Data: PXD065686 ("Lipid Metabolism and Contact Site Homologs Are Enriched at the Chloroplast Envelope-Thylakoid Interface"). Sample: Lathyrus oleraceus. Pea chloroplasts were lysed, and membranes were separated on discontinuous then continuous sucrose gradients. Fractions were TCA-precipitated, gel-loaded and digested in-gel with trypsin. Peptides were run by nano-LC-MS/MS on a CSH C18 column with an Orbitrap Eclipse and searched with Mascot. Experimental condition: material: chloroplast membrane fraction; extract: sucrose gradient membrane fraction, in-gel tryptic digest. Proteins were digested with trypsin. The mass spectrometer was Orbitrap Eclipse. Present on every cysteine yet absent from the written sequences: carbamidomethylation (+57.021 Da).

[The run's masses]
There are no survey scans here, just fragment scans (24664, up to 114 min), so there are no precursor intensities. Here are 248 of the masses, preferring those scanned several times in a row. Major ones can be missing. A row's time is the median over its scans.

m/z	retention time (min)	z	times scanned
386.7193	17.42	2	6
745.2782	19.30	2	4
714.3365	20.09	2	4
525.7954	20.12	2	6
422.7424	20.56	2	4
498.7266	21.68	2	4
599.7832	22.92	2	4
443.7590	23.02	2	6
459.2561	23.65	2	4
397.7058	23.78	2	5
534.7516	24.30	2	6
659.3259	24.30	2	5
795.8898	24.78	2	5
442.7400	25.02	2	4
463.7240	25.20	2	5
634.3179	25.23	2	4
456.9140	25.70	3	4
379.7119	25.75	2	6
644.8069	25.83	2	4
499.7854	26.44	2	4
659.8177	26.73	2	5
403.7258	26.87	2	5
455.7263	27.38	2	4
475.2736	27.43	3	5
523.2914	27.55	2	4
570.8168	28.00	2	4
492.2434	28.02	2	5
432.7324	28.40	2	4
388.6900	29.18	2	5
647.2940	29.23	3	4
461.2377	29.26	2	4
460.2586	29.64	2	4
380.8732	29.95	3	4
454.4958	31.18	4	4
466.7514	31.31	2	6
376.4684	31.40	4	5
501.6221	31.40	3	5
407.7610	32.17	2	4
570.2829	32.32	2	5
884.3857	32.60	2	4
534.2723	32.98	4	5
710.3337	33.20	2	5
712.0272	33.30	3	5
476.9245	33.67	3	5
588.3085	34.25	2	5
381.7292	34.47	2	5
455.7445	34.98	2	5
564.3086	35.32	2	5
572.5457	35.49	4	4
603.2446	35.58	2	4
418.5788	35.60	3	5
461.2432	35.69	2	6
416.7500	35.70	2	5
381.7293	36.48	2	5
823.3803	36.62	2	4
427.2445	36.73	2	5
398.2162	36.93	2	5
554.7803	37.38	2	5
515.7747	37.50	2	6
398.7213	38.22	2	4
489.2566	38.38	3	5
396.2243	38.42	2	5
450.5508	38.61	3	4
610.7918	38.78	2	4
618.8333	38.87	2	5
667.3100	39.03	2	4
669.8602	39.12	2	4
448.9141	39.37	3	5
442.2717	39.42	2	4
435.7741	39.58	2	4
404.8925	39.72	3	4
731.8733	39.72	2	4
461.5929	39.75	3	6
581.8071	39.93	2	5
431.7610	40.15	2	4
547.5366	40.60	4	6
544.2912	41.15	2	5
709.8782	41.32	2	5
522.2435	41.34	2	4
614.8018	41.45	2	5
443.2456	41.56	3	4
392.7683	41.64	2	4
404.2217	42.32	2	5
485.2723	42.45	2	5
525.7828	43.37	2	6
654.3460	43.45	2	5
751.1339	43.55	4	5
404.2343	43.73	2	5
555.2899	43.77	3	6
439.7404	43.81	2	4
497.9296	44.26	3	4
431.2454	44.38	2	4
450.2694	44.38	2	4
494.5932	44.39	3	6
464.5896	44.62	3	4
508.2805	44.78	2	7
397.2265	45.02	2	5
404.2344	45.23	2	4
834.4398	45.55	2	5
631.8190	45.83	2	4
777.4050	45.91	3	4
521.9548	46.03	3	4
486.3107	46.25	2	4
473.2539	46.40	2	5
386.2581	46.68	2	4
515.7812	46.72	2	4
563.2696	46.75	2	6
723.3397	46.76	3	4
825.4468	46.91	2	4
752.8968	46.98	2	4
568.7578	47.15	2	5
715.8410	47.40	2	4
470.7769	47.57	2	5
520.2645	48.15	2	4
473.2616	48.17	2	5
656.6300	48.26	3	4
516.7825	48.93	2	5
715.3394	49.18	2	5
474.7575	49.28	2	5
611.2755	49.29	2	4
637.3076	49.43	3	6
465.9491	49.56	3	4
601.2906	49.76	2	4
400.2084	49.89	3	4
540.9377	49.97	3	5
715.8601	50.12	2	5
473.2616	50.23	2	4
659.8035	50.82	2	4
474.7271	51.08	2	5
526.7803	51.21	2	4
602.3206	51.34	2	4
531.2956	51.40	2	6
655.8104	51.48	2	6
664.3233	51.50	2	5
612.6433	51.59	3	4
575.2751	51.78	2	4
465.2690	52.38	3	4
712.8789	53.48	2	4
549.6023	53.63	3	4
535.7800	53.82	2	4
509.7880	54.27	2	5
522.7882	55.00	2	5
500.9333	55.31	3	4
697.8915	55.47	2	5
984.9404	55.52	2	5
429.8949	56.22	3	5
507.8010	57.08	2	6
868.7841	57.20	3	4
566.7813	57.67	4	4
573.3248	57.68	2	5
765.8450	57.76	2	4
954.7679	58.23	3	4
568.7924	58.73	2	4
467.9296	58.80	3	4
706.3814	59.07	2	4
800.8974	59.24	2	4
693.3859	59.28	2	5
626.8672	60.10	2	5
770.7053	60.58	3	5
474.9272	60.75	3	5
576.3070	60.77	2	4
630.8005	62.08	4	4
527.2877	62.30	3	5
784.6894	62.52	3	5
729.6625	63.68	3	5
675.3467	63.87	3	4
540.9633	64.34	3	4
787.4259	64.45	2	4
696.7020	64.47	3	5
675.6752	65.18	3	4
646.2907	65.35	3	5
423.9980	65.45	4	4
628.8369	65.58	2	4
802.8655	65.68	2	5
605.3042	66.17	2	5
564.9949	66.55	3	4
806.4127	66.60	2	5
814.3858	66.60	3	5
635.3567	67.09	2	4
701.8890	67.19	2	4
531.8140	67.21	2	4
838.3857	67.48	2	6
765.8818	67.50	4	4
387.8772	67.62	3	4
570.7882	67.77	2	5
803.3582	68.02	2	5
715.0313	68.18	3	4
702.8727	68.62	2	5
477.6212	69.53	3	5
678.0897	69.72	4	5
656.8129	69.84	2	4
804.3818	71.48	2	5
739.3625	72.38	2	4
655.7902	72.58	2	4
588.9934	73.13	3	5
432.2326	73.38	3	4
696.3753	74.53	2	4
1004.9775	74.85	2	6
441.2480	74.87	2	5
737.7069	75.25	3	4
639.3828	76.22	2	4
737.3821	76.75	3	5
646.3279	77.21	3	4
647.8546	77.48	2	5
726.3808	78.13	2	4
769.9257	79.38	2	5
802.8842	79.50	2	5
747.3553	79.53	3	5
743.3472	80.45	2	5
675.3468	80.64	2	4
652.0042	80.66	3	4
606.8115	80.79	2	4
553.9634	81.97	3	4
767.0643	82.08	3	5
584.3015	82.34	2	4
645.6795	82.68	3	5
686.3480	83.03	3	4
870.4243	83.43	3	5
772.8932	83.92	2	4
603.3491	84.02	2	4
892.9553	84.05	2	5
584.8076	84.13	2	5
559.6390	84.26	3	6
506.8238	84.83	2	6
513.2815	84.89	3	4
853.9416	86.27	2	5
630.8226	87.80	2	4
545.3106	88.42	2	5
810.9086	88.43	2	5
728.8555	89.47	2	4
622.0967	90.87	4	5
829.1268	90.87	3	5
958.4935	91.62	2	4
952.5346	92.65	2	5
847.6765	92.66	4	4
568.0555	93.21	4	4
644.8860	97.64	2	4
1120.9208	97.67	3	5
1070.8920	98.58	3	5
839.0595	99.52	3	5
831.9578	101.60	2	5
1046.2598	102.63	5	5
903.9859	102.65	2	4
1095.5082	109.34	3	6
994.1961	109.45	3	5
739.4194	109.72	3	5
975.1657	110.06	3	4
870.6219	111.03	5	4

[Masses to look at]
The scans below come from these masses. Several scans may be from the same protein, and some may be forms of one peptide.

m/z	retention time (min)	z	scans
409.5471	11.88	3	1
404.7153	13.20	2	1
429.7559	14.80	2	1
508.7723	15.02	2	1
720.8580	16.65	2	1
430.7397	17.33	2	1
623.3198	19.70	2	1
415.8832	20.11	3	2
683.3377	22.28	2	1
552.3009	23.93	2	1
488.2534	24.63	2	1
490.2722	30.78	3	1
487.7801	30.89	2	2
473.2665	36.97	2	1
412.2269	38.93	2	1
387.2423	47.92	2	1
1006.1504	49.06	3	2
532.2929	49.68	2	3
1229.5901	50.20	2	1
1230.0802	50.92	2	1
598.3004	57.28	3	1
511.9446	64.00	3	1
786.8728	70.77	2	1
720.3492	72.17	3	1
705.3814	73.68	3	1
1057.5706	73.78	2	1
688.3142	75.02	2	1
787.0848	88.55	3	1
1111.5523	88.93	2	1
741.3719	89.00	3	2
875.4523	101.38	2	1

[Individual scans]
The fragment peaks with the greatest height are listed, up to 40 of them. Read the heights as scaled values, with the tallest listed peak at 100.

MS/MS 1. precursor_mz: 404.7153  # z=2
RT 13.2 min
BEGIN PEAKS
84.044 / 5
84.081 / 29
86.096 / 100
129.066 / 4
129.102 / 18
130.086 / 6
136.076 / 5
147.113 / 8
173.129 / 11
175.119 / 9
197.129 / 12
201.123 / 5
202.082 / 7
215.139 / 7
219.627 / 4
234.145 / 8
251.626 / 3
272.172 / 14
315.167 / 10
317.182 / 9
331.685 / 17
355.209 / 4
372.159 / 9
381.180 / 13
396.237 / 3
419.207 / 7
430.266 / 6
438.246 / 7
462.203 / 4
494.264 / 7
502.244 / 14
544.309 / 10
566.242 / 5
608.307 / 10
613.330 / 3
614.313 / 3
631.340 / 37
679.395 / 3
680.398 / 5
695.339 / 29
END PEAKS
Putative peptide: ISNLM[+15.9949]SK (secure)
Matched peaks: 84.081 Imm-K-NH3 | 86.096 Imm-L/I | 129.102 y1-H2O | 130.086 y1-NH3 | 147.113 y1 | 173.129 a2 | 201.123 b2 | 202.082 internal SN | 234.145 y2 | 315.167 b3 | 317.182 y3-CH4SO | 381.180 y3 | 430.266 y4-CH4SO | 462.203 internal SNLM[+15.9949] | 494.264 y4 | 544.309 y5-CH4SO | 608.307 y5 | 631.340 y6-CH4SO | 695.339 y6

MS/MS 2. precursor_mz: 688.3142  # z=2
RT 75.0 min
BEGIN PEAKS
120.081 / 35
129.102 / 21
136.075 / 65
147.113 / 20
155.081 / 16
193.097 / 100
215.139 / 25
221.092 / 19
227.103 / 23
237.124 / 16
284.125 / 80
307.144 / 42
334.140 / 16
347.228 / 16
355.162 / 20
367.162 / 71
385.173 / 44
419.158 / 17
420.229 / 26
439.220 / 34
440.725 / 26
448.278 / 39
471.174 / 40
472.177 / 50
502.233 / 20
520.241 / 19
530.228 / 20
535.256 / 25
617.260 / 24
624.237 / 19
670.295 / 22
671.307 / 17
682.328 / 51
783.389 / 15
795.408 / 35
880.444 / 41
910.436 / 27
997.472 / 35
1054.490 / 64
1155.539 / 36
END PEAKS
Putative peptide: GYTGSDLFDLCK (secure)
Matched peaks: 120.081 Imm-F | 129.102 y1-H2O | 136.075 Imm-Y | 147.113 y1 | 193.097 a2 | 221.092 b2 | 307.144 y2 | 420.229 y3 | 535.256 y4 | 682.328 y5 | 795.408 y6 | 910.436 y7 | 997.472 y8 | 1054.490 y9 | 1155.539 y10

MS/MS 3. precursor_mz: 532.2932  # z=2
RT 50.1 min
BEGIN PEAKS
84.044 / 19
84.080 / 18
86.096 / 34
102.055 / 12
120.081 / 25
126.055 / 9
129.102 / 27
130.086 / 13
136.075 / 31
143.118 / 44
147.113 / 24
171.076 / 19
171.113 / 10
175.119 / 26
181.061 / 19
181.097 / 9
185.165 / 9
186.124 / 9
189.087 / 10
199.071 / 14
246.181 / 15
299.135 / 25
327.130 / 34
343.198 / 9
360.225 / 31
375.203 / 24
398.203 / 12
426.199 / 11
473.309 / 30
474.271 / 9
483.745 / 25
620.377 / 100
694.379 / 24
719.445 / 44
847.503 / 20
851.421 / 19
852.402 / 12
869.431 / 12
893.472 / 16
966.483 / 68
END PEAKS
Putative peptide: ESGAVFINVK (secure)
Matched peaks: 84.044 Imm-E-H2O | 84.080 Imm-K-NH3 | 86.096 Imm-L/I | 102.055 a1 | 120.081 Imm-F | 129.102 y1-H2O | 130.086 y1-NH3 | 143.118 internal AV-CO | 147.113 y1 | 171.113 internal AV | 189.087 a2 | 199.071 b2-H2O | 246.181 y2 | 327.130 b4-H2O | 343.198 y3-NH3 | 360.225 y3 | 375.203 internal FIN | 426.199 b5-H2O | 473.309 y4 | 474.271 internal VFIN | 620.377 y5 | 719.445 y6 | 847.503 y8

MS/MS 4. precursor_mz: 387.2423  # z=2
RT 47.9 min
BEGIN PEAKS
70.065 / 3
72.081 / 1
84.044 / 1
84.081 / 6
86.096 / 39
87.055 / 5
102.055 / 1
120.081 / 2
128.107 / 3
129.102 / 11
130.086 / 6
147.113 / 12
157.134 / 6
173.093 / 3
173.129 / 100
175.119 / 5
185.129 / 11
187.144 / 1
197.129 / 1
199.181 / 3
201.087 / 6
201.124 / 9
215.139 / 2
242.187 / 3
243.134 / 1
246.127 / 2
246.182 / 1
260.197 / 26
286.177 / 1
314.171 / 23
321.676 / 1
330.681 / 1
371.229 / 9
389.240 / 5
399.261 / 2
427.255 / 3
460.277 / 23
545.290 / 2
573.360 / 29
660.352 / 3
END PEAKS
Putative peptide: SLIAELK (secure)
Matched peaks: 84.044 Imm-E-H2O | 84.081 Imm-K-NH3 | 86.096 Imm-L/I | 102.055 Imm-E | 129.102 y1-H2O | 130.086 y1-NH3 | 147.113 y1 | 157.134 internal IA-CO | 173.093 internal AE-CO | 173.129 a2 | 185.129 internal IA | 201.087 internal AE | 201.124 b2 | 215.139 internal EL-CO | 242.187 y2-H2O | 243.134 internal EL | 260.197 y2 | 314.171 internal IAE | 371.229 y3-H2O | 389.240 y3 | 427.255 internal LIAE | 460.277 y4 | 573.360 y5

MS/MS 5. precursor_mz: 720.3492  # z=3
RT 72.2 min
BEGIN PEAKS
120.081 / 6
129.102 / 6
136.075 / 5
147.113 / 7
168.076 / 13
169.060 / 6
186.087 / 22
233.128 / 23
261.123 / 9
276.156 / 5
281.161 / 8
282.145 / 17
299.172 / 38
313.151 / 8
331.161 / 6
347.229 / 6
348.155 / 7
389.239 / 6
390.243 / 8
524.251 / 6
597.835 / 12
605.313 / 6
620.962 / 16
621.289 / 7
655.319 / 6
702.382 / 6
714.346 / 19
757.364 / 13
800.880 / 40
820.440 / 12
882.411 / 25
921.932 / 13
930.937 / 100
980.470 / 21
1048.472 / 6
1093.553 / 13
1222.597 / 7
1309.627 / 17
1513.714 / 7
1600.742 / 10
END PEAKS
Putative peptide: QGIPYSGFSELCSKEESLK (secure)
Matched peaks: 120.081 Imm-F | 129.102 y1-H2O | 136.075 Imm-Y | 147.113 y1 | 168.076 b2-H2O | 169.060 b2-NH3 | 186.087 b2 | 233.128 internal PY-CO | 261.123 internal PY | 281.161 b3-H2O | 282.145 b3-NH3 | 299.172 b3 | 347.229 y3 | 348.155 internal PYS | 605.313 y5 | 620.962 y16+++ | 655.319 y11++ | 714.346 p-H2O+++ | 757.364 y13++ | 800.880 y14++ | 820.440 y7 | 882.411 y15++ | 921.932 y16-H2O++ | 930.937 y16++ | 980.470 y8 | 1048.472 b10-H2O | 1093.553 y9 | 1222.597 y10 | 1309.627 y11 | 1513.714 y13 | 1600.742 y14

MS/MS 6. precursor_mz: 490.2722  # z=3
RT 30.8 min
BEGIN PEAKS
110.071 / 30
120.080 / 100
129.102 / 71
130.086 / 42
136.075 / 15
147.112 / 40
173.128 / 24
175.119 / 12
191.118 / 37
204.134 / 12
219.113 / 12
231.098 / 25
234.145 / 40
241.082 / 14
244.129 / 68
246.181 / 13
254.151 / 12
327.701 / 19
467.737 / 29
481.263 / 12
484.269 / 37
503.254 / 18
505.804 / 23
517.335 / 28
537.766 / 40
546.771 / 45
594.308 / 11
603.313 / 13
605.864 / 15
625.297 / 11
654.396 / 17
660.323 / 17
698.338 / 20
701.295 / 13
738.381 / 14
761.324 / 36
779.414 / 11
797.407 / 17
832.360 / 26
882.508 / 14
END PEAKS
Putative peptide: EESLKEVHASLVK (secure)
Matched peaks: 110.071 Imm-H | 129.102 y1-H2O | 130.086 y1-NH3 | 147.112 y1 | 231.098 a2 | 241.082 b2-H2O | 246.181 y2 | 327.701 y6++ | 467.737 b8-H2O++ | 484.269 p-H2O+++ | 503.254 b9-H2O++ | 505.804 y9++ | 517.335 y5 | 546.771 b10-H2O++ | 603.313 b11-H2O++ | 605.864 y11++ | 654.396 y6 | 698.338 b6-H2O | 797.407 b7-H2O | 882.508 y8

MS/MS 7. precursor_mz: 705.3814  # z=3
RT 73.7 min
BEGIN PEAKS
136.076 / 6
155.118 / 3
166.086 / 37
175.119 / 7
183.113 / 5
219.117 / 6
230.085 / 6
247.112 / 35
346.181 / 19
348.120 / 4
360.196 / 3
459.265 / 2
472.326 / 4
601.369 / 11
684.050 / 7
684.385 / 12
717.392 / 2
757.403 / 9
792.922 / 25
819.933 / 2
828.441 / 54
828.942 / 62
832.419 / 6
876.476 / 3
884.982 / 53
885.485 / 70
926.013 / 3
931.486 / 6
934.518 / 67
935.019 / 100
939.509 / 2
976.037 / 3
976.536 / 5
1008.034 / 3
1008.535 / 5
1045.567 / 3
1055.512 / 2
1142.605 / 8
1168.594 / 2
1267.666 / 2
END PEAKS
Putative peptide: VM[+15.9949]VLAATNRPSELDEAILR (secure)
Matched peaks: 175.119 y1 | 183.113 b2-CH4SO | 219.117 a2 | 247.112 b2 | 346.181 b3 | 360.196 internal M[+15.9949]VL | 459.265 b4 | 472.326 y4 | 601.369 y5 | 684.050 p-CH4SO+++ | 684.385 p-CH4SO+++ isotope | 757.403 y13++ | 792.922 y14++ | 819.933 y15-NH3++ | 828.441 y15++ | 828.942 y15++ isotope | 876.476 y16-NH3++ | 884.982 y16++ | 885.485 y16++ isotope | 934.518 y17++ | 935.019 y17++ isotope | 976.037 y18-CH4SO++ | 976.536 y18-CH4SO++ isotope | 1008.034 y18++ | 1008.535 y18++ isotope | 1142.605 y10

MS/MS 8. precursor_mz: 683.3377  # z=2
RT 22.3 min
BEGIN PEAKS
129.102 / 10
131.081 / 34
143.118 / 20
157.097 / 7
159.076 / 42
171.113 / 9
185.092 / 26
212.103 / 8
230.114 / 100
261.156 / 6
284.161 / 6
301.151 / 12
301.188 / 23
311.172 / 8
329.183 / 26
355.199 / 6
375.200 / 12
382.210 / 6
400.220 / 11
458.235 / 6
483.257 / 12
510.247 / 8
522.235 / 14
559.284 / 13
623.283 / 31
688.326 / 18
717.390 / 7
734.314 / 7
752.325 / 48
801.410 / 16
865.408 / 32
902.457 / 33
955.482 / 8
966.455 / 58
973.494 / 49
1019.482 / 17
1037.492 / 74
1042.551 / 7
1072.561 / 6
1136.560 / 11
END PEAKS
Putative peptide: SAAVATIETM[+15.9949]NNK (secure)
Matched peaks: 129.102 y1-H2O | 131.081 a2 | 143.118 internal AV-CO | 159.076 b2 | 171.113 internal AV | 212.103 b3-H2O | 230.114 b3 | 261.156 y2 | 301.188 a4 | 311.172 b4-H2O | 329.183 b4 | 375.200 y3 | 382.210 b5-H2O | 400.220 b5 | 458.235 y4-CH4SO | 483.257 b6-H2O | 510.247 y9-H2O++ | 522.235 y4 | 559.284 y5-CH4SO | 623.283 y5 | 688.326 y6-CH4SO | 734.314 y6-H2O | 752.325 y6 | 801.410 y7-CH4SO | 865.408 y7 | 902.457 y8-CH4SO | 966.455 y8 | 973.494 y9-CH4SO | 1019.482 y9-H2O | 1037.492 y9 | 1072.561 y10-CH4SO | 1136.560 y10

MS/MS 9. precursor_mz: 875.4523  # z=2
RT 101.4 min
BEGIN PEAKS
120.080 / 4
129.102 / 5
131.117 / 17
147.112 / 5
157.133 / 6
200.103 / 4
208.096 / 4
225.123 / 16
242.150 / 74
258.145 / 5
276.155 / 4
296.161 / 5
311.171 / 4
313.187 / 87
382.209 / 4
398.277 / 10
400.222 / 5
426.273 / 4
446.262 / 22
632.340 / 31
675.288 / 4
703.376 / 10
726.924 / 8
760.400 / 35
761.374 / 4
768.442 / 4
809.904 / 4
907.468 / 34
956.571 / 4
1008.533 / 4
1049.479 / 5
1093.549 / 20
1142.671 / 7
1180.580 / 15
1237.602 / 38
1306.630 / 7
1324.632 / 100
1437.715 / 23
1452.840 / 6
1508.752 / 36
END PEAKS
Putative peptide: LQAISGSWFGAWGLEK (secure)
Matched peaks: 120.080 Imm-F | 129.102 y1-H2O | 147.112 y1 | 200.103 internal QA | 225.123 b2-NH3 | 242.150 b2 | 258.145 y2-H2O | 276.155 y2 | 296.161 b3-NH3 | 313.187 b3 | 398.277 a4 | 400.222 internal QAIS | 426.273 b4 | 446.262 y4 | 632.340 y5 | 703.376 y6 | 760.400 y7 | 809.904 y15-H2O++ | 907.468 y8 | 1093.549 y9 | 1180.580 y10 | 1237.602 y11 | 1306.630 y12-H2O | 1324.632 y12 | 1437.715 y13 | 1508.752 y14
Apparently also in the isolation window: VPTPNVSVVDLVVNVAK, charge 2, m/z 875.51; its peaks: 956.571 y9 | 1008.533 b10 | 1142.671 y11 | 1452.840 y14

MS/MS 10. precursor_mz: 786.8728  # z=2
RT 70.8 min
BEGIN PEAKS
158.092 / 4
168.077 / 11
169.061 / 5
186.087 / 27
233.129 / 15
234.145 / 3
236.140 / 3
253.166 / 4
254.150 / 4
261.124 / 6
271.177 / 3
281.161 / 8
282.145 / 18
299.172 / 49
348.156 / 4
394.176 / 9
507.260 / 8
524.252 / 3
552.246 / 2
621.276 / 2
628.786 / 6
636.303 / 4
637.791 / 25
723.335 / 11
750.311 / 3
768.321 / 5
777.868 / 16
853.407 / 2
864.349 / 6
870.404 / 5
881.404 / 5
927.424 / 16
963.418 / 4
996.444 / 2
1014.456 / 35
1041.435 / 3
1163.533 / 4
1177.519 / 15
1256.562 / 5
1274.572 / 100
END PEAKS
Against scan 5, the neutral mass is about 586.29 Da lighter. The peaks in common include that scan's b2 and b3. Shifted by that mass: that scan's y7 to 234.145 (y2 here), y8 to 394.176 (y3 here), y9 to 507.260 (y4 here), y10 to 636.303 (y5 here), y11 to 723.335 (y6 here).
Putative peptide: QGIPYSGFSELCSK (secure)
Matched peaks: 158.092 a2 | 168.077 b2-H2O | 169.061 b2-NH3 | 186.087 b2 | 233.129 internal PY-CO | 234.145 y2 | 261.124 internal PY | 271.177 a3 | 281.161 b3-H2O | 282.145 b3-NH3 | 299.172 b3 | 348.156 internal PYS | 394.176 y3 | 507.260 y4 | 552.246 internal PYSGF | 628.786 y11-H2O++ | 636.303 y5 | 637.791 y11++ | 723.335 y6 | 777.868 p-H2O++ | 870.404 y7 | 927.424 y8 | 996.444 y9-H2O | 1014.456 y9 | 1177.519 y10 | 1256.562 y11-H2O | 1274.572 y11

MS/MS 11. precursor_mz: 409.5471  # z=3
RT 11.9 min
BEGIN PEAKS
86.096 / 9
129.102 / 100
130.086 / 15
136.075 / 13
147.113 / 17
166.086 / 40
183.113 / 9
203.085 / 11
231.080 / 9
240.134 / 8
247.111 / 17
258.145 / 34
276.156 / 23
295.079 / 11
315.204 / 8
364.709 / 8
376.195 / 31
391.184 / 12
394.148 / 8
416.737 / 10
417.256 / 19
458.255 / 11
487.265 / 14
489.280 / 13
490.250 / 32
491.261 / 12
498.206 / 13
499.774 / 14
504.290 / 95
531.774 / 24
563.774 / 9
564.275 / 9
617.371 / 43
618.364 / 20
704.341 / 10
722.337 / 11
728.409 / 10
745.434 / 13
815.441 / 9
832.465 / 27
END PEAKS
Putative peptide: TKESYKVDEK (probable)
Matched peaks: 129.102 y1-H2O | 130.086 y1-NH3 | 136.075 Imm-Y | 147.113 y1 | 258.145 y2-H2O | 276.156 y2 | 391.184 y3 | 490.250 y4
Apparently also in the isolation window: VM[+15.9949]M[+15.9949]SQLSNRK, charge 3, m/z 409.21; its peaks: 247.111 b2 | 394.148 b3 | 417.256 y3 | 504.290 y4 | 617.371 y5 | 745.434 y6 | 832.465 y7

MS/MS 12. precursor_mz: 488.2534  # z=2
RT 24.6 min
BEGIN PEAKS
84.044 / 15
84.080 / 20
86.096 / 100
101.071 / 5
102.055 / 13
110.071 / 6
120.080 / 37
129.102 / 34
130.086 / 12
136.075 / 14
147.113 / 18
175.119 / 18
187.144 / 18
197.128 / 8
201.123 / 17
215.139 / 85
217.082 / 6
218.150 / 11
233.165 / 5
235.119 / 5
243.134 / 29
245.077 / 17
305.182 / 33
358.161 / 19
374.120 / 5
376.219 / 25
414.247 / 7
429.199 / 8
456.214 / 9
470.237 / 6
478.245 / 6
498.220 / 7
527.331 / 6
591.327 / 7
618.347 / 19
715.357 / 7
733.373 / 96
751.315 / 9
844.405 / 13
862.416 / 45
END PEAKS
Putative peptide: LEDELASAK (secure)
Matched peaks: 84.044 Imm-E-H2O | 84.080 Imm-K-NH3 | 86.096 Imm-L/I | 102.055 Imm-E | 129.102 y1-H2O | 130.086 y1-NH3 | 147.113 y1 | 201.123 y2-NH3 | 215.139 a2 | 217.082 internal ED-CO | 218.150 y2 | 243.134 b2 | 245.077 internal ED | 305.182 y3 | 358.161 b3 | 374.120 internal EDE | 376.219 y4 | 429.199 internal DELA | 618.347 y6 | 715.357 y7-H2O | 733.373 y7 | 844.405 y8-H2O | 862.416 y8

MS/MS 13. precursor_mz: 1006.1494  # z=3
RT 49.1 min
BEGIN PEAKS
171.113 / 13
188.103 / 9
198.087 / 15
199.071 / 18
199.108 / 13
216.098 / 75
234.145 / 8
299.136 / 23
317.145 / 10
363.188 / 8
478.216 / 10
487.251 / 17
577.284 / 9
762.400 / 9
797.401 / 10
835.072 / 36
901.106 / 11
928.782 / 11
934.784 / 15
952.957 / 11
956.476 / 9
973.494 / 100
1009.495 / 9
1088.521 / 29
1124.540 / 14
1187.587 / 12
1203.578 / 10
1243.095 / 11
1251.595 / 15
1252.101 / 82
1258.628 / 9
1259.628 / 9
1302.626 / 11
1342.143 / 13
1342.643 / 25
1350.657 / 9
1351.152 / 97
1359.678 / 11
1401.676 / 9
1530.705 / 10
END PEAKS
Putative peptide: NTTPTPSATEITNNSQTAVDPNGKVDESK (probable)
Matched peaks: 171.113 internal AV | 188.103 a2 | 198.087 b2-H2O | 199.071 b2-NH3 | 199.108 internal TP | 216.098 b2 | 234.145 y2 | 299.136 b3-H2O | 317.145 b3 | 363.188 y3 | 478.216 y4 | 487.251 y9++ | 577.284 y5 | 762.400 y7 | 956.476 y9-NH3 | 973.494 y9 | 1088.521 y10 | 1187.587 y11 | 1243.095 y24-NH3++ | 1251.595 y24++ | 1258.628 y12 | 1259.628 y12 isotope | 1342.143 y26-NH3++ | 1342.643 y13-NH3 | 1350.657 y26++ | 1359.678 y13

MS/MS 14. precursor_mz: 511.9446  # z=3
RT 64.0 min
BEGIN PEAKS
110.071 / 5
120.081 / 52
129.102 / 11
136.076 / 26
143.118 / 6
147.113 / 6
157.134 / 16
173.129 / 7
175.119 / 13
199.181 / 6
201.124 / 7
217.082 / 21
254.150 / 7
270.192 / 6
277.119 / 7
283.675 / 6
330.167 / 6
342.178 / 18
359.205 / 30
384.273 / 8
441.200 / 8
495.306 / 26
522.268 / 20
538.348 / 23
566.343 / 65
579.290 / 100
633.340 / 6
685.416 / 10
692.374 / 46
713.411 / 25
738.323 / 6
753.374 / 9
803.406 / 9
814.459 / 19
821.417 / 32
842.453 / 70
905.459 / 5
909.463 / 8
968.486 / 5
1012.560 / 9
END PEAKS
Putative peptide: RLPQAFEIGYPSR (secure)
Matched peaks: 120.081 Imm-F | 136.076 Imm-Y | 175.119 y1 | 270.192 b2 | 277.119 internal FE | 283.675 b5++ | 342.178 y3-NH3 | 359.205 y3 | 495.306 b4 | 522.268 y4 | 538.348 a5 | 566.343 b5 | 579.290 y5 | 685.416 a6 | 692.374 y6 | 713.411 b6 | 803.406 y7-H2O | 814.459 a7 | 821.417 y7 | 842.453 b7 | 968.486 y8 | 1012.560 b9

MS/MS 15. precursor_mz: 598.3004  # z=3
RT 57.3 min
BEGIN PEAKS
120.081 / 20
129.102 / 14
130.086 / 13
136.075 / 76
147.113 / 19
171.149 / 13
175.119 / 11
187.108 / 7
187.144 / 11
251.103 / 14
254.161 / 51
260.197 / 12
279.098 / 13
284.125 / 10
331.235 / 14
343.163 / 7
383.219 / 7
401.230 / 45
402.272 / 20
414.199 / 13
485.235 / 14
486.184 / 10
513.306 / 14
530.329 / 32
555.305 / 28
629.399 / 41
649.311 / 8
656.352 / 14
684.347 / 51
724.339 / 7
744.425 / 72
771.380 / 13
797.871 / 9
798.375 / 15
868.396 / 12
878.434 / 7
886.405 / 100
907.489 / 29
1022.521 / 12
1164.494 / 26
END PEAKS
Putative peptide: RPFPGESDYDVQAAIK (secure)
Matched peaks: 120.081 Imm-F | 129.102 y1-H2O | 130.086 y1-NH3 | 136.075 Imm-Y | 147.113 y1 | 251.103 internal DY-CO | 254.161 b2 | 260.197 y2 | 279.098 internal DY | 284.125 internal PGE | 331.235 y3 | 343.163 internal DVQ | 383.219 b3-H2O | 401.230 b3 | 402.272 y4 | 414.199 internal DVQA | 486.184 internal PGESD | 513.306 y5-NH3 | 530.329 y5 | 555.305 b5 | 629.399 y6 | 656.352 a6 | 684.347 b6 | 744.425 y7 | 771.380 b7 | 868.396 b8-H2O | 886.405 b8 | 907.489 y8 | 1022.521 y9 | 1164.494 b10

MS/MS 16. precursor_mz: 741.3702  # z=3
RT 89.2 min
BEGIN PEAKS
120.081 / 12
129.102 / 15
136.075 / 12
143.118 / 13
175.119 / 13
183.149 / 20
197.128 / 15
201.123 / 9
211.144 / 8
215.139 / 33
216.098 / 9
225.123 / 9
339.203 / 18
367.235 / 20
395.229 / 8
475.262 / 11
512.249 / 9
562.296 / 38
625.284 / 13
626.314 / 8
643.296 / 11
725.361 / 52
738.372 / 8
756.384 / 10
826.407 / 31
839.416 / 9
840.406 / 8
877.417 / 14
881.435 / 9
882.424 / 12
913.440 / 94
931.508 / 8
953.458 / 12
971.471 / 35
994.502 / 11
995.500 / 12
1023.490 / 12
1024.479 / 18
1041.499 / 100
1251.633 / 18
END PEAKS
Putative peptide: EIGIDDITNPLQSTYSSNVR (secure)
Matched peaks: 136.075 Imm-Y | 175.119 y1 | 183.149 internal PL-CO | 211.144 internal PL | 215.139 a2 | 216.098 internal TN | 225.123 b2-H2O | 339.203 internal PLQ | 395.229 b4-H2O | 475.262 y4 | 512.249 y9-H2O++ | 562.296 y5 | 625.284 b6-H2O | 626.314 y11++ | 643.296 b6 | 725.361 y6 | 738.372 b7-H2O | 756.384 b7 | 826.407 y7 | 839.416 b8-H2O | 913.440 y8 | 953.458 b9-H2O | 971.471 b9 | 1023.490 y9-H2O | 1024.479 y9-NH3 | 1041.499 y9 | 1251.633 y11

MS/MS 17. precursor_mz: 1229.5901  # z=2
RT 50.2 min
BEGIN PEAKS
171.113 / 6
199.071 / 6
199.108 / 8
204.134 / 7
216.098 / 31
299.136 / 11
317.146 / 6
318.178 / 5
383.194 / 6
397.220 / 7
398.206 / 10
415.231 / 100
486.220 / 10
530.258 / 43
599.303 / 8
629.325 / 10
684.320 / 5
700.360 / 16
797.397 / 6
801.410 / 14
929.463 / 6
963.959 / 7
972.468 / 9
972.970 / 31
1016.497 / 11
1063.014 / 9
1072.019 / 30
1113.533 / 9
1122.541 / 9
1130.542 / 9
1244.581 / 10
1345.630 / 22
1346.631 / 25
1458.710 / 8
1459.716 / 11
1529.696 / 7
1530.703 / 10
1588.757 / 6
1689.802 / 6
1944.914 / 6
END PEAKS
Against scan 13, this peptide measures about 558.26 Da lighter. Recurring here: scan 13's b2 and b3. Moved by the same mass: that scan's y7 to 204.134 (y2 here), y9 to 415.231 (y4 here), y10 to 530.258 (y5 here), y11 to 629.325 (y6 here), y12 to 700.360 (y7 here).
Putative peptide: NTTPTPSATEITNNSQTAVDPNGK (secure)
Matched peaks: 171.113 internal AV | 199.071 b2-NH3 | 199.108 internal TP | 204.134 y2 | 216.098 b2 | 299.136 b3-H2O | 317.146 b3 | 318.178 y3 | 383.194 internal PTPS | 397.220 y4-H2O | 398.206 y4-NH3 | 415.231 y4 | 486.220 internal PSATE | 530.258 y5 | 599.303 internal PSATEI | 629.325 y6 | 700.360 y7 | 801.410 y8 | 929.463 y9 | 963.959 y19-NH3++ | 972.468 y19++ | 1016.497 y10 | 1063.014 y21-NH3++ | 1113.533 b11 | 1130.542 y11 | 1244.581 y12 | 1345.630 y13 | 1346.631 y13 isotope | 1458.710 y14 | 1459.716 y14 isotope | 1529.696 b15 | 1530.703 b15 isotope

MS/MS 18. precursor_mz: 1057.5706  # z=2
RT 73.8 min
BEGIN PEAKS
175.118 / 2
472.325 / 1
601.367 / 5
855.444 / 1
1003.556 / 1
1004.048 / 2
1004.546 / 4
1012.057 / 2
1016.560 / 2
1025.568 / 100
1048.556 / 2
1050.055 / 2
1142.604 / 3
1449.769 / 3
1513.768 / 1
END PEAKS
The same neutral mass as scan 7, in a different charge state and at about the same time. Shared peaks include that scan's y1, y4, y5 and y10.
Putative peptide: VM[+15.9949]VLAATNRPSELDEAILR (uncertain)
Matched peaks: 175.118 y1 | 472.325 y4 | 601.367 y5 | 1025.568 p-CH4SO++ | 1048.556 p-H2O++ | 1142.604 y10 | 1449.769 b14-CH4SO | 1513.768 b14

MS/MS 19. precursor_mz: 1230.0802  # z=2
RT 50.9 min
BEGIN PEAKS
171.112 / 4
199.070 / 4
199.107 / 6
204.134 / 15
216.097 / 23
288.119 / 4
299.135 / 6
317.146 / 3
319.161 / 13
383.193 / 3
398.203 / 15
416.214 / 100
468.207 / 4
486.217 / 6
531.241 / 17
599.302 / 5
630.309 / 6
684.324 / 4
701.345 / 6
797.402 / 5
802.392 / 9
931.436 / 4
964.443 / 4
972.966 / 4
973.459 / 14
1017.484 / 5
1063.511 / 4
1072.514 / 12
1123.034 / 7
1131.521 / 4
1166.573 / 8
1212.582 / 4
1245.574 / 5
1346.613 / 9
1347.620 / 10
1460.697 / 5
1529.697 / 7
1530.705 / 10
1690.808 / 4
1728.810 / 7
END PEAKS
Against scan 17, this peptide measures about 0.98 Da heavier. Recurring here: that scan's b2, b3, b15 and y2. Shifted by that mass: scan 17's y3 to 319.161, y4 to 416.214, y5 to 531.241, y6 to 630.309, y7 to 701.345.
Putative peptide: NTTPTPSATEITNNSQTAVDPN[+0.9840]GK (secure)
Matched peaks: 171.112 internal AV | 199.070 b2-NH3 | 199.107 internal TP | 204.134 y2 | 216.097 b2 | 299.135 b3-H2O | 317.146 b3 | 319.161 y3 | 383.193 internal PTPS | 398.203 y4-H2O | 416.214 y4 | 486.217 internal PSATE | 531.241 y5 | 599.302 internal PSATEI | 630.309 y6 | 684.324 y7-NH3 | 701.345 y7 | 802.392 y8 | 964.443 y19-NH3++ | 972.966 y19++ | 1017.484 y10 | 1131.521 y11 | 1245.574 y12 | 1346.613 y13 | 1347.620 y13 isotope | 1529.697 b15 | 1530.705 b15 isotope

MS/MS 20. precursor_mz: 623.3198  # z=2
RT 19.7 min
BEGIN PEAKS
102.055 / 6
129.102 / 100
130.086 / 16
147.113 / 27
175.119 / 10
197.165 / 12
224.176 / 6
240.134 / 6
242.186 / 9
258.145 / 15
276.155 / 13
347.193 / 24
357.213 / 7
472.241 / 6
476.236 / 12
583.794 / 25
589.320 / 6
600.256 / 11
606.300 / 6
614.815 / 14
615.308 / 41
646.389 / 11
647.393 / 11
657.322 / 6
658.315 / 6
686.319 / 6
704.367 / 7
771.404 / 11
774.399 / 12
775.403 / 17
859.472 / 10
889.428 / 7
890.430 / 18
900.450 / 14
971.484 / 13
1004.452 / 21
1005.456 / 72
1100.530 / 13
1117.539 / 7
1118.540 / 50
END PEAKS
Putative peptide: KLDDANLEAEK (secure)
Matched peaks: 102.055 Imm-E | 129.102 y1-H2O | 130.086 y1-NH3 | 147.113 y1 | 224.176 b2-H2O | 242.186 b2 | 258.145 y2-H2O | 276.155 y2 | 347.193 y3 | 357.213 b3 | 472.241 b4 | 476.236 y4 | 589.320 y5 | 657.322 b6 | 774.399 y7 | 889.428 y8 | 1004.452 y9 | 1117.539 y10

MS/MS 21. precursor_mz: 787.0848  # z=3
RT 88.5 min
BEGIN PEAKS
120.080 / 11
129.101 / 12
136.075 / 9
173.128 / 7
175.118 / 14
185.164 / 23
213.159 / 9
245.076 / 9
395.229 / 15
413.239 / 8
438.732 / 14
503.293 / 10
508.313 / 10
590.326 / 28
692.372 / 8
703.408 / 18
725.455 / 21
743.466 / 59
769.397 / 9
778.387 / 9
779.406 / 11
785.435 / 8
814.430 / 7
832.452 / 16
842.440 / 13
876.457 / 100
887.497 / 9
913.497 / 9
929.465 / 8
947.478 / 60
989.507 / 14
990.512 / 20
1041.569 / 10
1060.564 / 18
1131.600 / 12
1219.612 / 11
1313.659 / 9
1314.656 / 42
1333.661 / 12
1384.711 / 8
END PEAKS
Putative peptide: unassigned

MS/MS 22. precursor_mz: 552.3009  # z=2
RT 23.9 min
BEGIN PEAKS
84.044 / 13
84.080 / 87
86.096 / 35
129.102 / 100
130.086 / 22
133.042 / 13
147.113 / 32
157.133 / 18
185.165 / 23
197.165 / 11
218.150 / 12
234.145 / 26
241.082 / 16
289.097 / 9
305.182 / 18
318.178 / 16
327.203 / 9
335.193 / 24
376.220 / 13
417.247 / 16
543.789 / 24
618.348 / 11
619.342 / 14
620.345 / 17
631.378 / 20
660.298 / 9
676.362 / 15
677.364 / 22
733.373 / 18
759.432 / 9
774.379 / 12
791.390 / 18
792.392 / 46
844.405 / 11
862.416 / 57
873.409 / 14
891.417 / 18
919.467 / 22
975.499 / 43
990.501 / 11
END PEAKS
Against scan 12, this peptide measures about 128.09 Da heavier. Recurring here: that scan's y1, y2, y3, y4, y6, y7 and y8.
Putative peptide: KLEDELASAK (secure)
Matched peaks: 84.044 Imm-E-H2O | 84.080 Imm-K-NH3 | 86.096 Imm-L/I | 129.102 y1-H2O | 130.086 y1-NH3 | 147.113 y1 | 218.150 y2 | 305.182 y3 | 376.220 y4 | 543.789 p-NH3++ | 618.348 y6 | 733.373 y7 | 844.405 y8-H2O | 862.416 y8 | 975.499 y9

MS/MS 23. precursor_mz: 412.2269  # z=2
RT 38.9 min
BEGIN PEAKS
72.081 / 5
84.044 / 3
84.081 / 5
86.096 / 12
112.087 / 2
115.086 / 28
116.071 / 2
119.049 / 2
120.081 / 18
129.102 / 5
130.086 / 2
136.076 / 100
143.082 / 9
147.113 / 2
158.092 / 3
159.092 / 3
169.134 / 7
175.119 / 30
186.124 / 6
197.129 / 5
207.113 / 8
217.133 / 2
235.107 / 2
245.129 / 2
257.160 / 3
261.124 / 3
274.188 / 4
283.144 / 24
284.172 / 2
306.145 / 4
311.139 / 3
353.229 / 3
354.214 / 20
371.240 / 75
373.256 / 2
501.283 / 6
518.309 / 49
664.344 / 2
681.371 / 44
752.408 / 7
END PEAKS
Putative peptide: AAYFPVR (secure)
Matched peaks: 72.081 Imm-V | 112.087 Imm-R-NH3 | 115.086 a2 | 120.081 Imm-F | 136.076 Imm-Y | 143.082 b2 | 158.092 y1-NH3 | 169.134 internal PV-CO | 175.119 y1 | 197.129 internal PV | 207.113 internal AY-CO | 217.133 internal FP-CO | 235.107 internal AY | 245.129 internal FP | 257.160 y2-NH3 | 274.188 y2 | 283.144 internal YF-CO | 306.145 b3 | 311.139 internal YF | 353.229 y3-H2O | 354.214 y3-NH3 | 371.240 y3 | 501.283 y4-NH3 | 518.309 y4 | 664.344 y5-NH3 | 681.371 y5 | 752.408 y6

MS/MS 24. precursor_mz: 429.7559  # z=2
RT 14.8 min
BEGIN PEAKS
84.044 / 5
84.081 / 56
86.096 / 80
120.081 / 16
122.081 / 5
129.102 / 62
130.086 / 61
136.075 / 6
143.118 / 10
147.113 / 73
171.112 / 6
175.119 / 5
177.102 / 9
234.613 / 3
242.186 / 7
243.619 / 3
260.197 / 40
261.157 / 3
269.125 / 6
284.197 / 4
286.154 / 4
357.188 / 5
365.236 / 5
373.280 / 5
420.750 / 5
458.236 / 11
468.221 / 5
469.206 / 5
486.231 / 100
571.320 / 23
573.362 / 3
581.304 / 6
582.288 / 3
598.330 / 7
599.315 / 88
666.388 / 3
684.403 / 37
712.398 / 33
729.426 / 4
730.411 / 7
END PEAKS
Putative peptide: ERAEILK (secure)
Matched peaks: 84.044 Imm-E-H2O | 84.081 Imm-K-NH3 | 86.096 Imm-L/I | 129.102 y1-H2O | 130.086 y1-NH3 | 147.113 y1 | 234.613 b4-H2O++ | 242.186 y2-H2O | 243.619 b4++ | 260.197 y2 | 269.125 b2-NH3 | 286.154 b2 | 357.188 b3 | 365.236 y6++ | 373.280 y3 | 420.750 p-H2O++ | 458.236 a4 | 468.221 b4-H2O | 469.206 b4-NH3 | 486.231 b4 | 571.320 a5 | 573.362 y5 | 581.304 b5-H2O | 582.288 b5-NH3 | 599.315 b5 | 684.403 a6 | 712.398 b6

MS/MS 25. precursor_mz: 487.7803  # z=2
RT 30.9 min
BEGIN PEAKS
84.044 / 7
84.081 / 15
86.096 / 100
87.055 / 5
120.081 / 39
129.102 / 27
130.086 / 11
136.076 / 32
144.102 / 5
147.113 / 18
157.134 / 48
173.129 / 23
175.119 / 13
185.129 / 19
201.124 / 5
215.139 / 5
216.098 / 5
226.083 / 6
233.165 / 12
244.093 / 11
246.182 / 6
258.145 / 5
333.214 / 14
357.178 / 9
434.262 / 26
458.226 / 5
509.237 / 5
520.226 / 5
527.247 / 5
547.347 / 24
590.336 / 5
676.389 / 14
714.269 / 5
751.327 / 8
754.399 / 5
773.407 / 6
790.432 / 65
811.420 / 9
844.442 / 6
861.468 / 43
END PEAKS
Putative peptide: LANELTSVK (secure)
Matched peaks: 84.044 Imm-E-H2O | 84.081 Imm-K-NH3 | 86.096 Imm-L/I | 87.055 Imm-N | 129.102 y1-H2O | 130.086 y1-NH3 | 147.113 y1 | 157.134 a2 | 185.129 b2 | 215.139 internal LT | 216.098 internal NE-CO | 226.083 internal NE-H2O | 244.093 internal NE | 246.182 y2 | 333.214 y3 | 357.178 internal NEL | 434.262 y4 | 458.226 internal NELT | 547.347 y5 | 676.389 y6 | 773.407 y7-NH3 | 790.432 y7 | 811.420 b8-NH3 | 844.442 y8-NH3 | 861.468 y8

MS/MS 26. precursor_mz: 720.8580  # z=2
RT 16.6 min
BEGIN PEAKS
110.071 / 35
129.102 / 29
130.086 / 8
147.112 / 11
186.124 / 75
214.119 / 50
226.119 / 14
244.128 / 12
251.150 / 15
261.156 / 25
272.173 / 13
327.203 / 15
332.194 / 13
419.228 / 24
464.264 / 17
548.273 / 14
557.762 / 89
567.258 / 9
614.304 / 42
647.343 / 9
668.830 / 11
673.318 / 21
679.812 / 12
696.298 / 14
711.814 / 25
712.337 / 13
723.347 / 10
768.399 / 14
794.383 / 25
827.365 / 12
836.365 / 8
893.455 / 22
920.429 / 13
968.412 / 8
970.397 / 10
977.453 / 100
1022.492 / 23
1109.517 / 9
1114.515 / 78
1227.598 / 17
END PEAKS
Putative peptide: NVIHGSDAVESANK (secure)
Matched peaks: 110.071 Imm-H | 129.102 y1-H2O | 130.086 y1-NH3 | 147.112 y1 | 186.124 a2 | 214.119 b2 | 244.128 y2-NH3 | 251.150 internal IH | 261.156 y2 | 327.203 b3 | 332.194 y3 | 419.228 y4 | 464.264 b4 | 548.273 y5 | 557.762 y11++ | 614.304 y12++ | 647.343 y6 | 712.337 p-NH3++ | 723.347 b7 | 794.383 b8 | 893.455 b9 | 920.429 y9 | 977.453 y10 | 1022.492 b10 | 1109.517 b11 | 1114.515 y11 | 1227.598 y12

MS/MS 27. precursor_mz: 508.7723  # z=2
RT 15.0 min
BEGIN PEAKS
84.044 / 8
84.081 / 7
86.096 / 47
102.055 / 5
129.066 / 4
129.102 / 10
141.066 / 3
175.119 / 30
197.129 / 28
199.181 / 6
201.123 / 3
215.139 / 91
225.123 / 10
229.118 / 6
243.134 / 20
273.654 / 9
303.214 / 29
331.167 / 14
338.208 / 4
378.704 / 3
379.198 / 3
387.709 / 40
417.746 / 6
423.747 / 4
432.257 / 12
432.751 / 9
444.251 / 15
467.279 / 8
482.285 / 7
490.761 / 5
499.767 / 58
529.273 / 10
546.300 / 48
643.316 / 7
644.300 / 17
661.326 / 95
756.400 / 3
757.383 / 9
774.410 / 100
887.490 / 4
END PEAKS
Putative peptide: ELLDNEKR (secure)
Matched peaks: 84.044 Imm-E-H2O | 84.081 Imm-K-NH3 | 86.096 Imm-L/I | 102.055 a1 | 175.119 y1 | 201.123 internal LD-CO | 215.139 a2 | 225.123 b2-H2O | 229.118 internal LD | 243.134 b2 | 273.654 y4++ | 303.214 y2 | 331.167 y5++ | 338.208 b3-H2O | 378.704 y6-H2O++ | 379.198 y6-NH3++ | 387.709 y6++ | 432.257 y3 | 444.251 y7++ | 499.767 p-H2O++ | 529.273 y4-NH3 | 546.300 y4 | 643.316 y5-H2O | 644.300 y5-NH3 | 661.326 y5 | 756.400 y6-H2O | 757.383 y6-NH3 | 774.410 y6 | 887.490 y7

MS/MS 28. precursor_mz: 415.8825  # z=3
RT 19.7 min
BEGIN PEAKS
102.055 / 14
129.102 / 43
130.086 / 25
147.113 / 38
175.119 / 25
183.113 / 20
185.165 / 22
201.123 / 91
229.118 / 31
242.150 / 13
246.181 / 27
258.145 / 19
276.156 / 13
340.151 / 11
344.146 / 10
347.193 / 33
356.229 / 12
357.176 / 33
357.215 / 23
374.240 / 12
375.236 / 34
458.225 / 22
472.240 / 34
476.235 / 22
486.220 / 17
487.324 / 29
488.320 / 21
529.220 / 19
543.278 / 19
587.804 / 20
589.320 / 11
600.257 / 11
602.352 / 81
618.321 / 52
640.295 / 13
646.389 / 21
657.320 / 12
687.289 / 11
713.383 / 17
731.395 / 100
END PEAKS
The same neutral mass as scan 20, in a different charge state and at about the same time. Recurring here: that scan's b3, b4, b6, y1, y2, y3, y4 and y5.
Putative peptide: KLDDANLEAEK (secure)
Matched peaks: 102.055 Imm-E | 129.102 y1-H2O | 130.086 y1-NH3 | 147.113 y1 | 258.145 y2-H2O | 276.156 y2 | 344.146 internal LDD | 347.193 y3 | 357.176 internal NLE | 357.215 b3 | 458.225 y4-H2O | 472.240 b4 | 476.235 y4 | 543.278 b5 | 589.320 y5 | 640.295 b6-NH3 | 657.320 b6

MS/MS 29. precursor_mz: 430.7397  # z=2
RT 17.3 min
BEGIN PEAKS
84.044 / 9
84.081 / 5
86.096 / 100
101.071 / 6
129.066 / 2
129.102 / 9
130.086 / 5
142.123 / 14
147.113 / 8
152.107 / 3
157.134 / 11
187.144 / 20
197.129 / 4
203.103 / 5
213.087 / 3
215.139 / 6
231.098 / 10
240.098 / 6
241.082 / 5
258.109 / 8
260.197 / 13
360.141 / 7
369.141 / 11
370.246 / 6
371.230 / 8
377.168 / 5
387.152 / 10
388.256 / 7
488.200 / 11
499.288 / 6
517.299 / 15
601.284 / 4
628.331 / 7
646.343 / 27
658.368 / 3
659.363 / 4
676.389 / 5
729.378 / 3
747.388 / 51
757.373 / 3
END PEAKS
Putative peptide: ITEEQLK (secure)
Matched peaks: 84.044 Imm-E-H2O | 84.081 Imm-K-NH3 | 86.096 Imm-L/I | 101.071 Imm-Q | 129.102 y1-H2O | 130.086 y1-NH3 | 147.113 y1 | 187.144 a2 | 197.129 b2-H2O | 203.103 internal TE-CO | 213.087 internal TE-H2O | 215.139 b2 | 231.098 internal TE | 240.098 internal EQ-H2O | 258.109 internal EQ | 260.197 y2 | 360.141 internal TEE | 369.141 internal EEQ-H2O | 370.246 y3-H2O | 371.230 y3-NH3 | 387.152 internal EEQ | 388.256 y3 | 488.200 internal TEEQ | 499.288 y4-H2O | 517.299 y4 | 601.284 b5 | 628.331 y5-H2O | 646.343 y5 | 729.378 y6-H2O | 747.388 y6

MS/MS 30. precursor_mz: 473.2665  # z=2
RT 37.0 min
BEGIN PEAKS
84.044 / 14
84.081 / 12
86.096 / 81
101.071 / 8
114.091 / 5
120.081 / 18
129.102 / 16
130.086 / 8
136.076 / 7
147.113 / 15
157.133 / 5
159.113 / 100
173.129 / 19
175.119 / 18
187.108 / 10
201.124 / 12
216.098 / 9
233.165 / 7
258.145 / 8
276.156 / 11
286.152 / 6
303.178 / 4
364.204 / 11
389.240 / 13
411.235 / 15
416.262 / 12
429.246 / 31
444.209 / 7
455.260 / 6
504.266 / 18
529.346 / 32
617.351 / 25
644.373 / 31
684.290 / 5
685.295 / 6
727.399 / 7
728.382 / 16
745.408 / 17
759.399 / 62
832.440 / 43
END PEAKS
Putative peptide: LSQLDLEK (secure)
Matched peaks: 84.044 Imm-E-H2O | 84.081 Imm-K-NH3 | 86.096 Imm-L/I | 101.071 Imm-Q | 129.102 y1-H2O | 130.086 y1-NH3 | 147.113 y1 | 173.129 a2 | 201.124 b2 | 216.098 internal SQ | 258.145 y2-H2O | 276.156 y2 | 364.204 y6-H2O++ | 389.240 y3 | 444.209 internal SQLD | 504.266 y4 | 617.351 y5 | 727.399 y6-H2O | 728.382 y6-NH3 | 745.408 y6 | 832.440 y7
Apparently also in the isolation window: SVDDLLQR, charge 2, m/z 473.25; its peaks: 175.119 y1 | 187.108 b2 | 303.178 y2 | 416.262 y3 | 529.346 y4 | 644.373 y5 | 759.399 y6

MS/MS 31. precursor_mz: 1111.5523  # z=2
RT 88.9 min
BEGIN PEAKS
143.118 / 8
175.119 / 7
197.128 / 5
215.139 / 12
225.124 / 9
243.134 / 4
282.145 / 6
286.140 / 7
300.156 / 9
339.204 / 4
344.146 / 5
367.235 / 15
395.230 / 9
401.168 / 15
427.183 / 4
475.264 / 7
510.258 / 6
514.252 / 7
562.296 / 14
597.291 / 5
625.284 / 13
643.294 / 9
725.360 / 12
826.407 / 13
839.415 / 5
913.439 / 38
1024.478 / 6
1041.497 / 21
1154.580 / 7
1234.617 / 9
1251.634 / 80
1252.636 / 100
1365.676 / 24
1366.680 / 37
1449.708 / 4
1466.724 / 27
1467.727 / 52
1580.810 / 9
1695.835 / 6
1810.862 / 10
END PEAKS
Same neutral mass as scan 16, in a different charge state and at about the same time. The peaks in common include that scan's y1, y4, y5, y6, y7, y8, y9 and y11.
Putative peptide: EIGIDDITNPLQSTYSSNVR (secure)
Matched peaks: 175.119 y1 | 215.139 a2 | 225.124 b2-H2O | 243.134 b2 | 282.145 b3-H2O | 286.140 internal GID | 300.156 b3 | 339.204 internal PLQ | 344.146 internal IDD | 395.230 b4-H2O | 401.168 internal GIDD | 475.264 y4 | 510.258 b5-H2O | 562.296 y5 | 625.284 b6-H2O | 643.294 b6 | 725.360 y6 | 826.407 y7 | 839.415 b8-H2O | 913.439 y8 | 1024.478 y9-NH3 | 1041.497 y9 | 1154.580 y10 | 1234.617 y11-NH3 | 1251.634 y11 | 1252.636 y11 isotope | 1365.676 y12 | 1366.680 y12 isotope | 1449.708 y13-NH3 | 1466.724 y13

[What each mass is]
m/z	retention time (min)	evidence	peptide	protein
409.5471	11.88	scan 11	TKESYKVDEK	Long chain acyl-CoA synthetase 9 (A0A9D5A3T3)
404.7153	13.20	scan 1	ISNLM[+15.9949]SK	AAA+ ATPase domain-containing protein (A0A9D5ABS5)
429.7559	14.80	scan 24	ERAEILK	AAA+ ATPase domain-containing protein (A0A9D5ABS5)
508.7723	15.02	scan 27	ELLDNEKR	AAA+ ATPase domain-containing protein (A0A9D5ABS5)
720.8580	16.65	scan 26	NVIHGSDAVESANK	NDPK1
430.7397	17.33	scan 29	ITEEQLK	TATB
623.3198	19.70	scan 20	KLDDANLEAEK	MAR-binding filament-like protein 1-1 (A0A9D4ZZZ5)
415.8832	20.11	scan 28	KLDDANLEAEK	MAR-binding filament-like protein 1-1 (A0A9D4ZZZ5)
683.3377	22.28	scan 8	SAAVATIETM[+15.9949]NNK	MAR-binding filament-like protein 1-1 (A0A9D4ZZZ5)
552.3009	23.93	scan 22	KLEDELASAK	MAR-binding filament-like protein 1-1 (A0A9D4ZZZ5)
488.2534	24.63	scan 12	LEDELASAK	MAR-binding filament-like protein 1-1 (A0A9D4ZZZ5)
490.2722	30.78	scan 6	EESLKEVHASLVK	Long chain acyl-CoA synthetase 9 (A0A9D5A3T3)
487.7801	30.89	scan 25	LANELTSVK	MAR-binding filament-like protein 1-1 (A0A9D4ZZZ5)
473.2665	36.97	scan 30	LSQLDLEK	AAA+ ATPase domain-containing protein (A0A9D5ABS5)
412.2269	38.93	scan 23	AAYFPVR	AAA+ ATPase domain-containing protein (A0A9D5ABS5)
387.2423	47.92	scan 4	SLIAELK	MAR-binding filament-like protein 1-1 (A0A9D4ZZZ5)
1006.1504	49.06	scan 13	NTTPTPSATEITNNSQTAVDPNGKVDESK	TATB
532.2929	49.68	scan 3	ESGAVFINVK	AAA+ ATPase domain-containing protein (A0A9D5ABS5)
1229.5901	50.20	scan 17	NTTPTPSATEITNNSQTAVDPNGK	TATB
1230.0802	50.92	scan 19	NTTPTPSATEITNNSQTAVDPN[+0.9840]GK	TATB
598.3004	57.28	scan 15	RPFPGESDYDVQAAIK	AAA+ ATPase domain-containing protein (A0A9D5ABS5)
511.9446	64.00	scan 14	RLPQAFEIGYPSR	AAA+ ATPase domain-containing protein (A0A9D5ABS5)
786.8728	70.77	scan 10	QGIPYSGFSELCSK	Long chain acyl-CoA synthetase 9 (A0A9D5A3T3)
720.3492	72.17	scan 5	QGIPYSGFSELCSKEESLK	Long chain acyl-CoA synthetase 9 (A0A9D5A3T3)
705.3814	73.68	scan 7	VM[+15.9949]VLAATNRPSELDEAILR	AAA+ ATPase domain-containing protein (A0A9D5ABS5)
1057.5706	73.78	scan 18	VM[+15.9949]VLAATNRPSELDEAILR (uncertain)	AAA+ ATPase domain-containing protein (A0A9D5ABS5), if the peptide is right
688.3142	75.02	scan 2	GYTGSDLFDLCK	AAA+ ATPase domain-containing protein (A0A9D5ABS5)
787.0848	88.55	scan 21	unassigned	-
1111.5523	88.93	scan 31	EIGIDDITNPLQSTYSSNVR	TATB
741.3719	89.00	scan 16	EIGIDDITNPLQSTYSSNVR	TATB
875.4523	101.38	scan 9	LQAISGSWFGAWGLEK	Long chain acyl-CoA synthetase 9 (A0A9D5A3T3)

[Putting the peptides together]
- Scans 1, 2, 3, 7, 14, 15, 23, 24, 27 and 30: 10 peptides of AAA+ ATPase domain-containing protein (KIW84_052310, A0A9D5ABS5). These scans cover residues 142-158, 224-255, 257-263, 286-297, 299-313, 323-330 and 356-371 of its 391 residues. Scan 18 may belong here too.
- Scans 4, 8, 12, 20, 22, 25 and 28: 6 peptides of MAR-binding filament-like protein 1-1 (KIW84_074473, A0A9D4ZZZ5). These scans cover residues 248-260, 323-329, 591-610 and 769-778 of its 829 residues.
- Scans 5, 6, 9, 10 and 11: 5 peptides of Long chain acyl-CoA synthetase 9 (KIW84_061175, A0A9D5A3T3). These scans cover residues 385-400, 520-529 and 613-639 of its 694 residues.
- Scans 13, 16, 17, 19, 29 and 31: 4 peptides of Sec-independent protein translocase protein TATB, chloroplastic (TATB, Q94G16). These scans cover residues 148-196 and 206-212 of its 261 residues.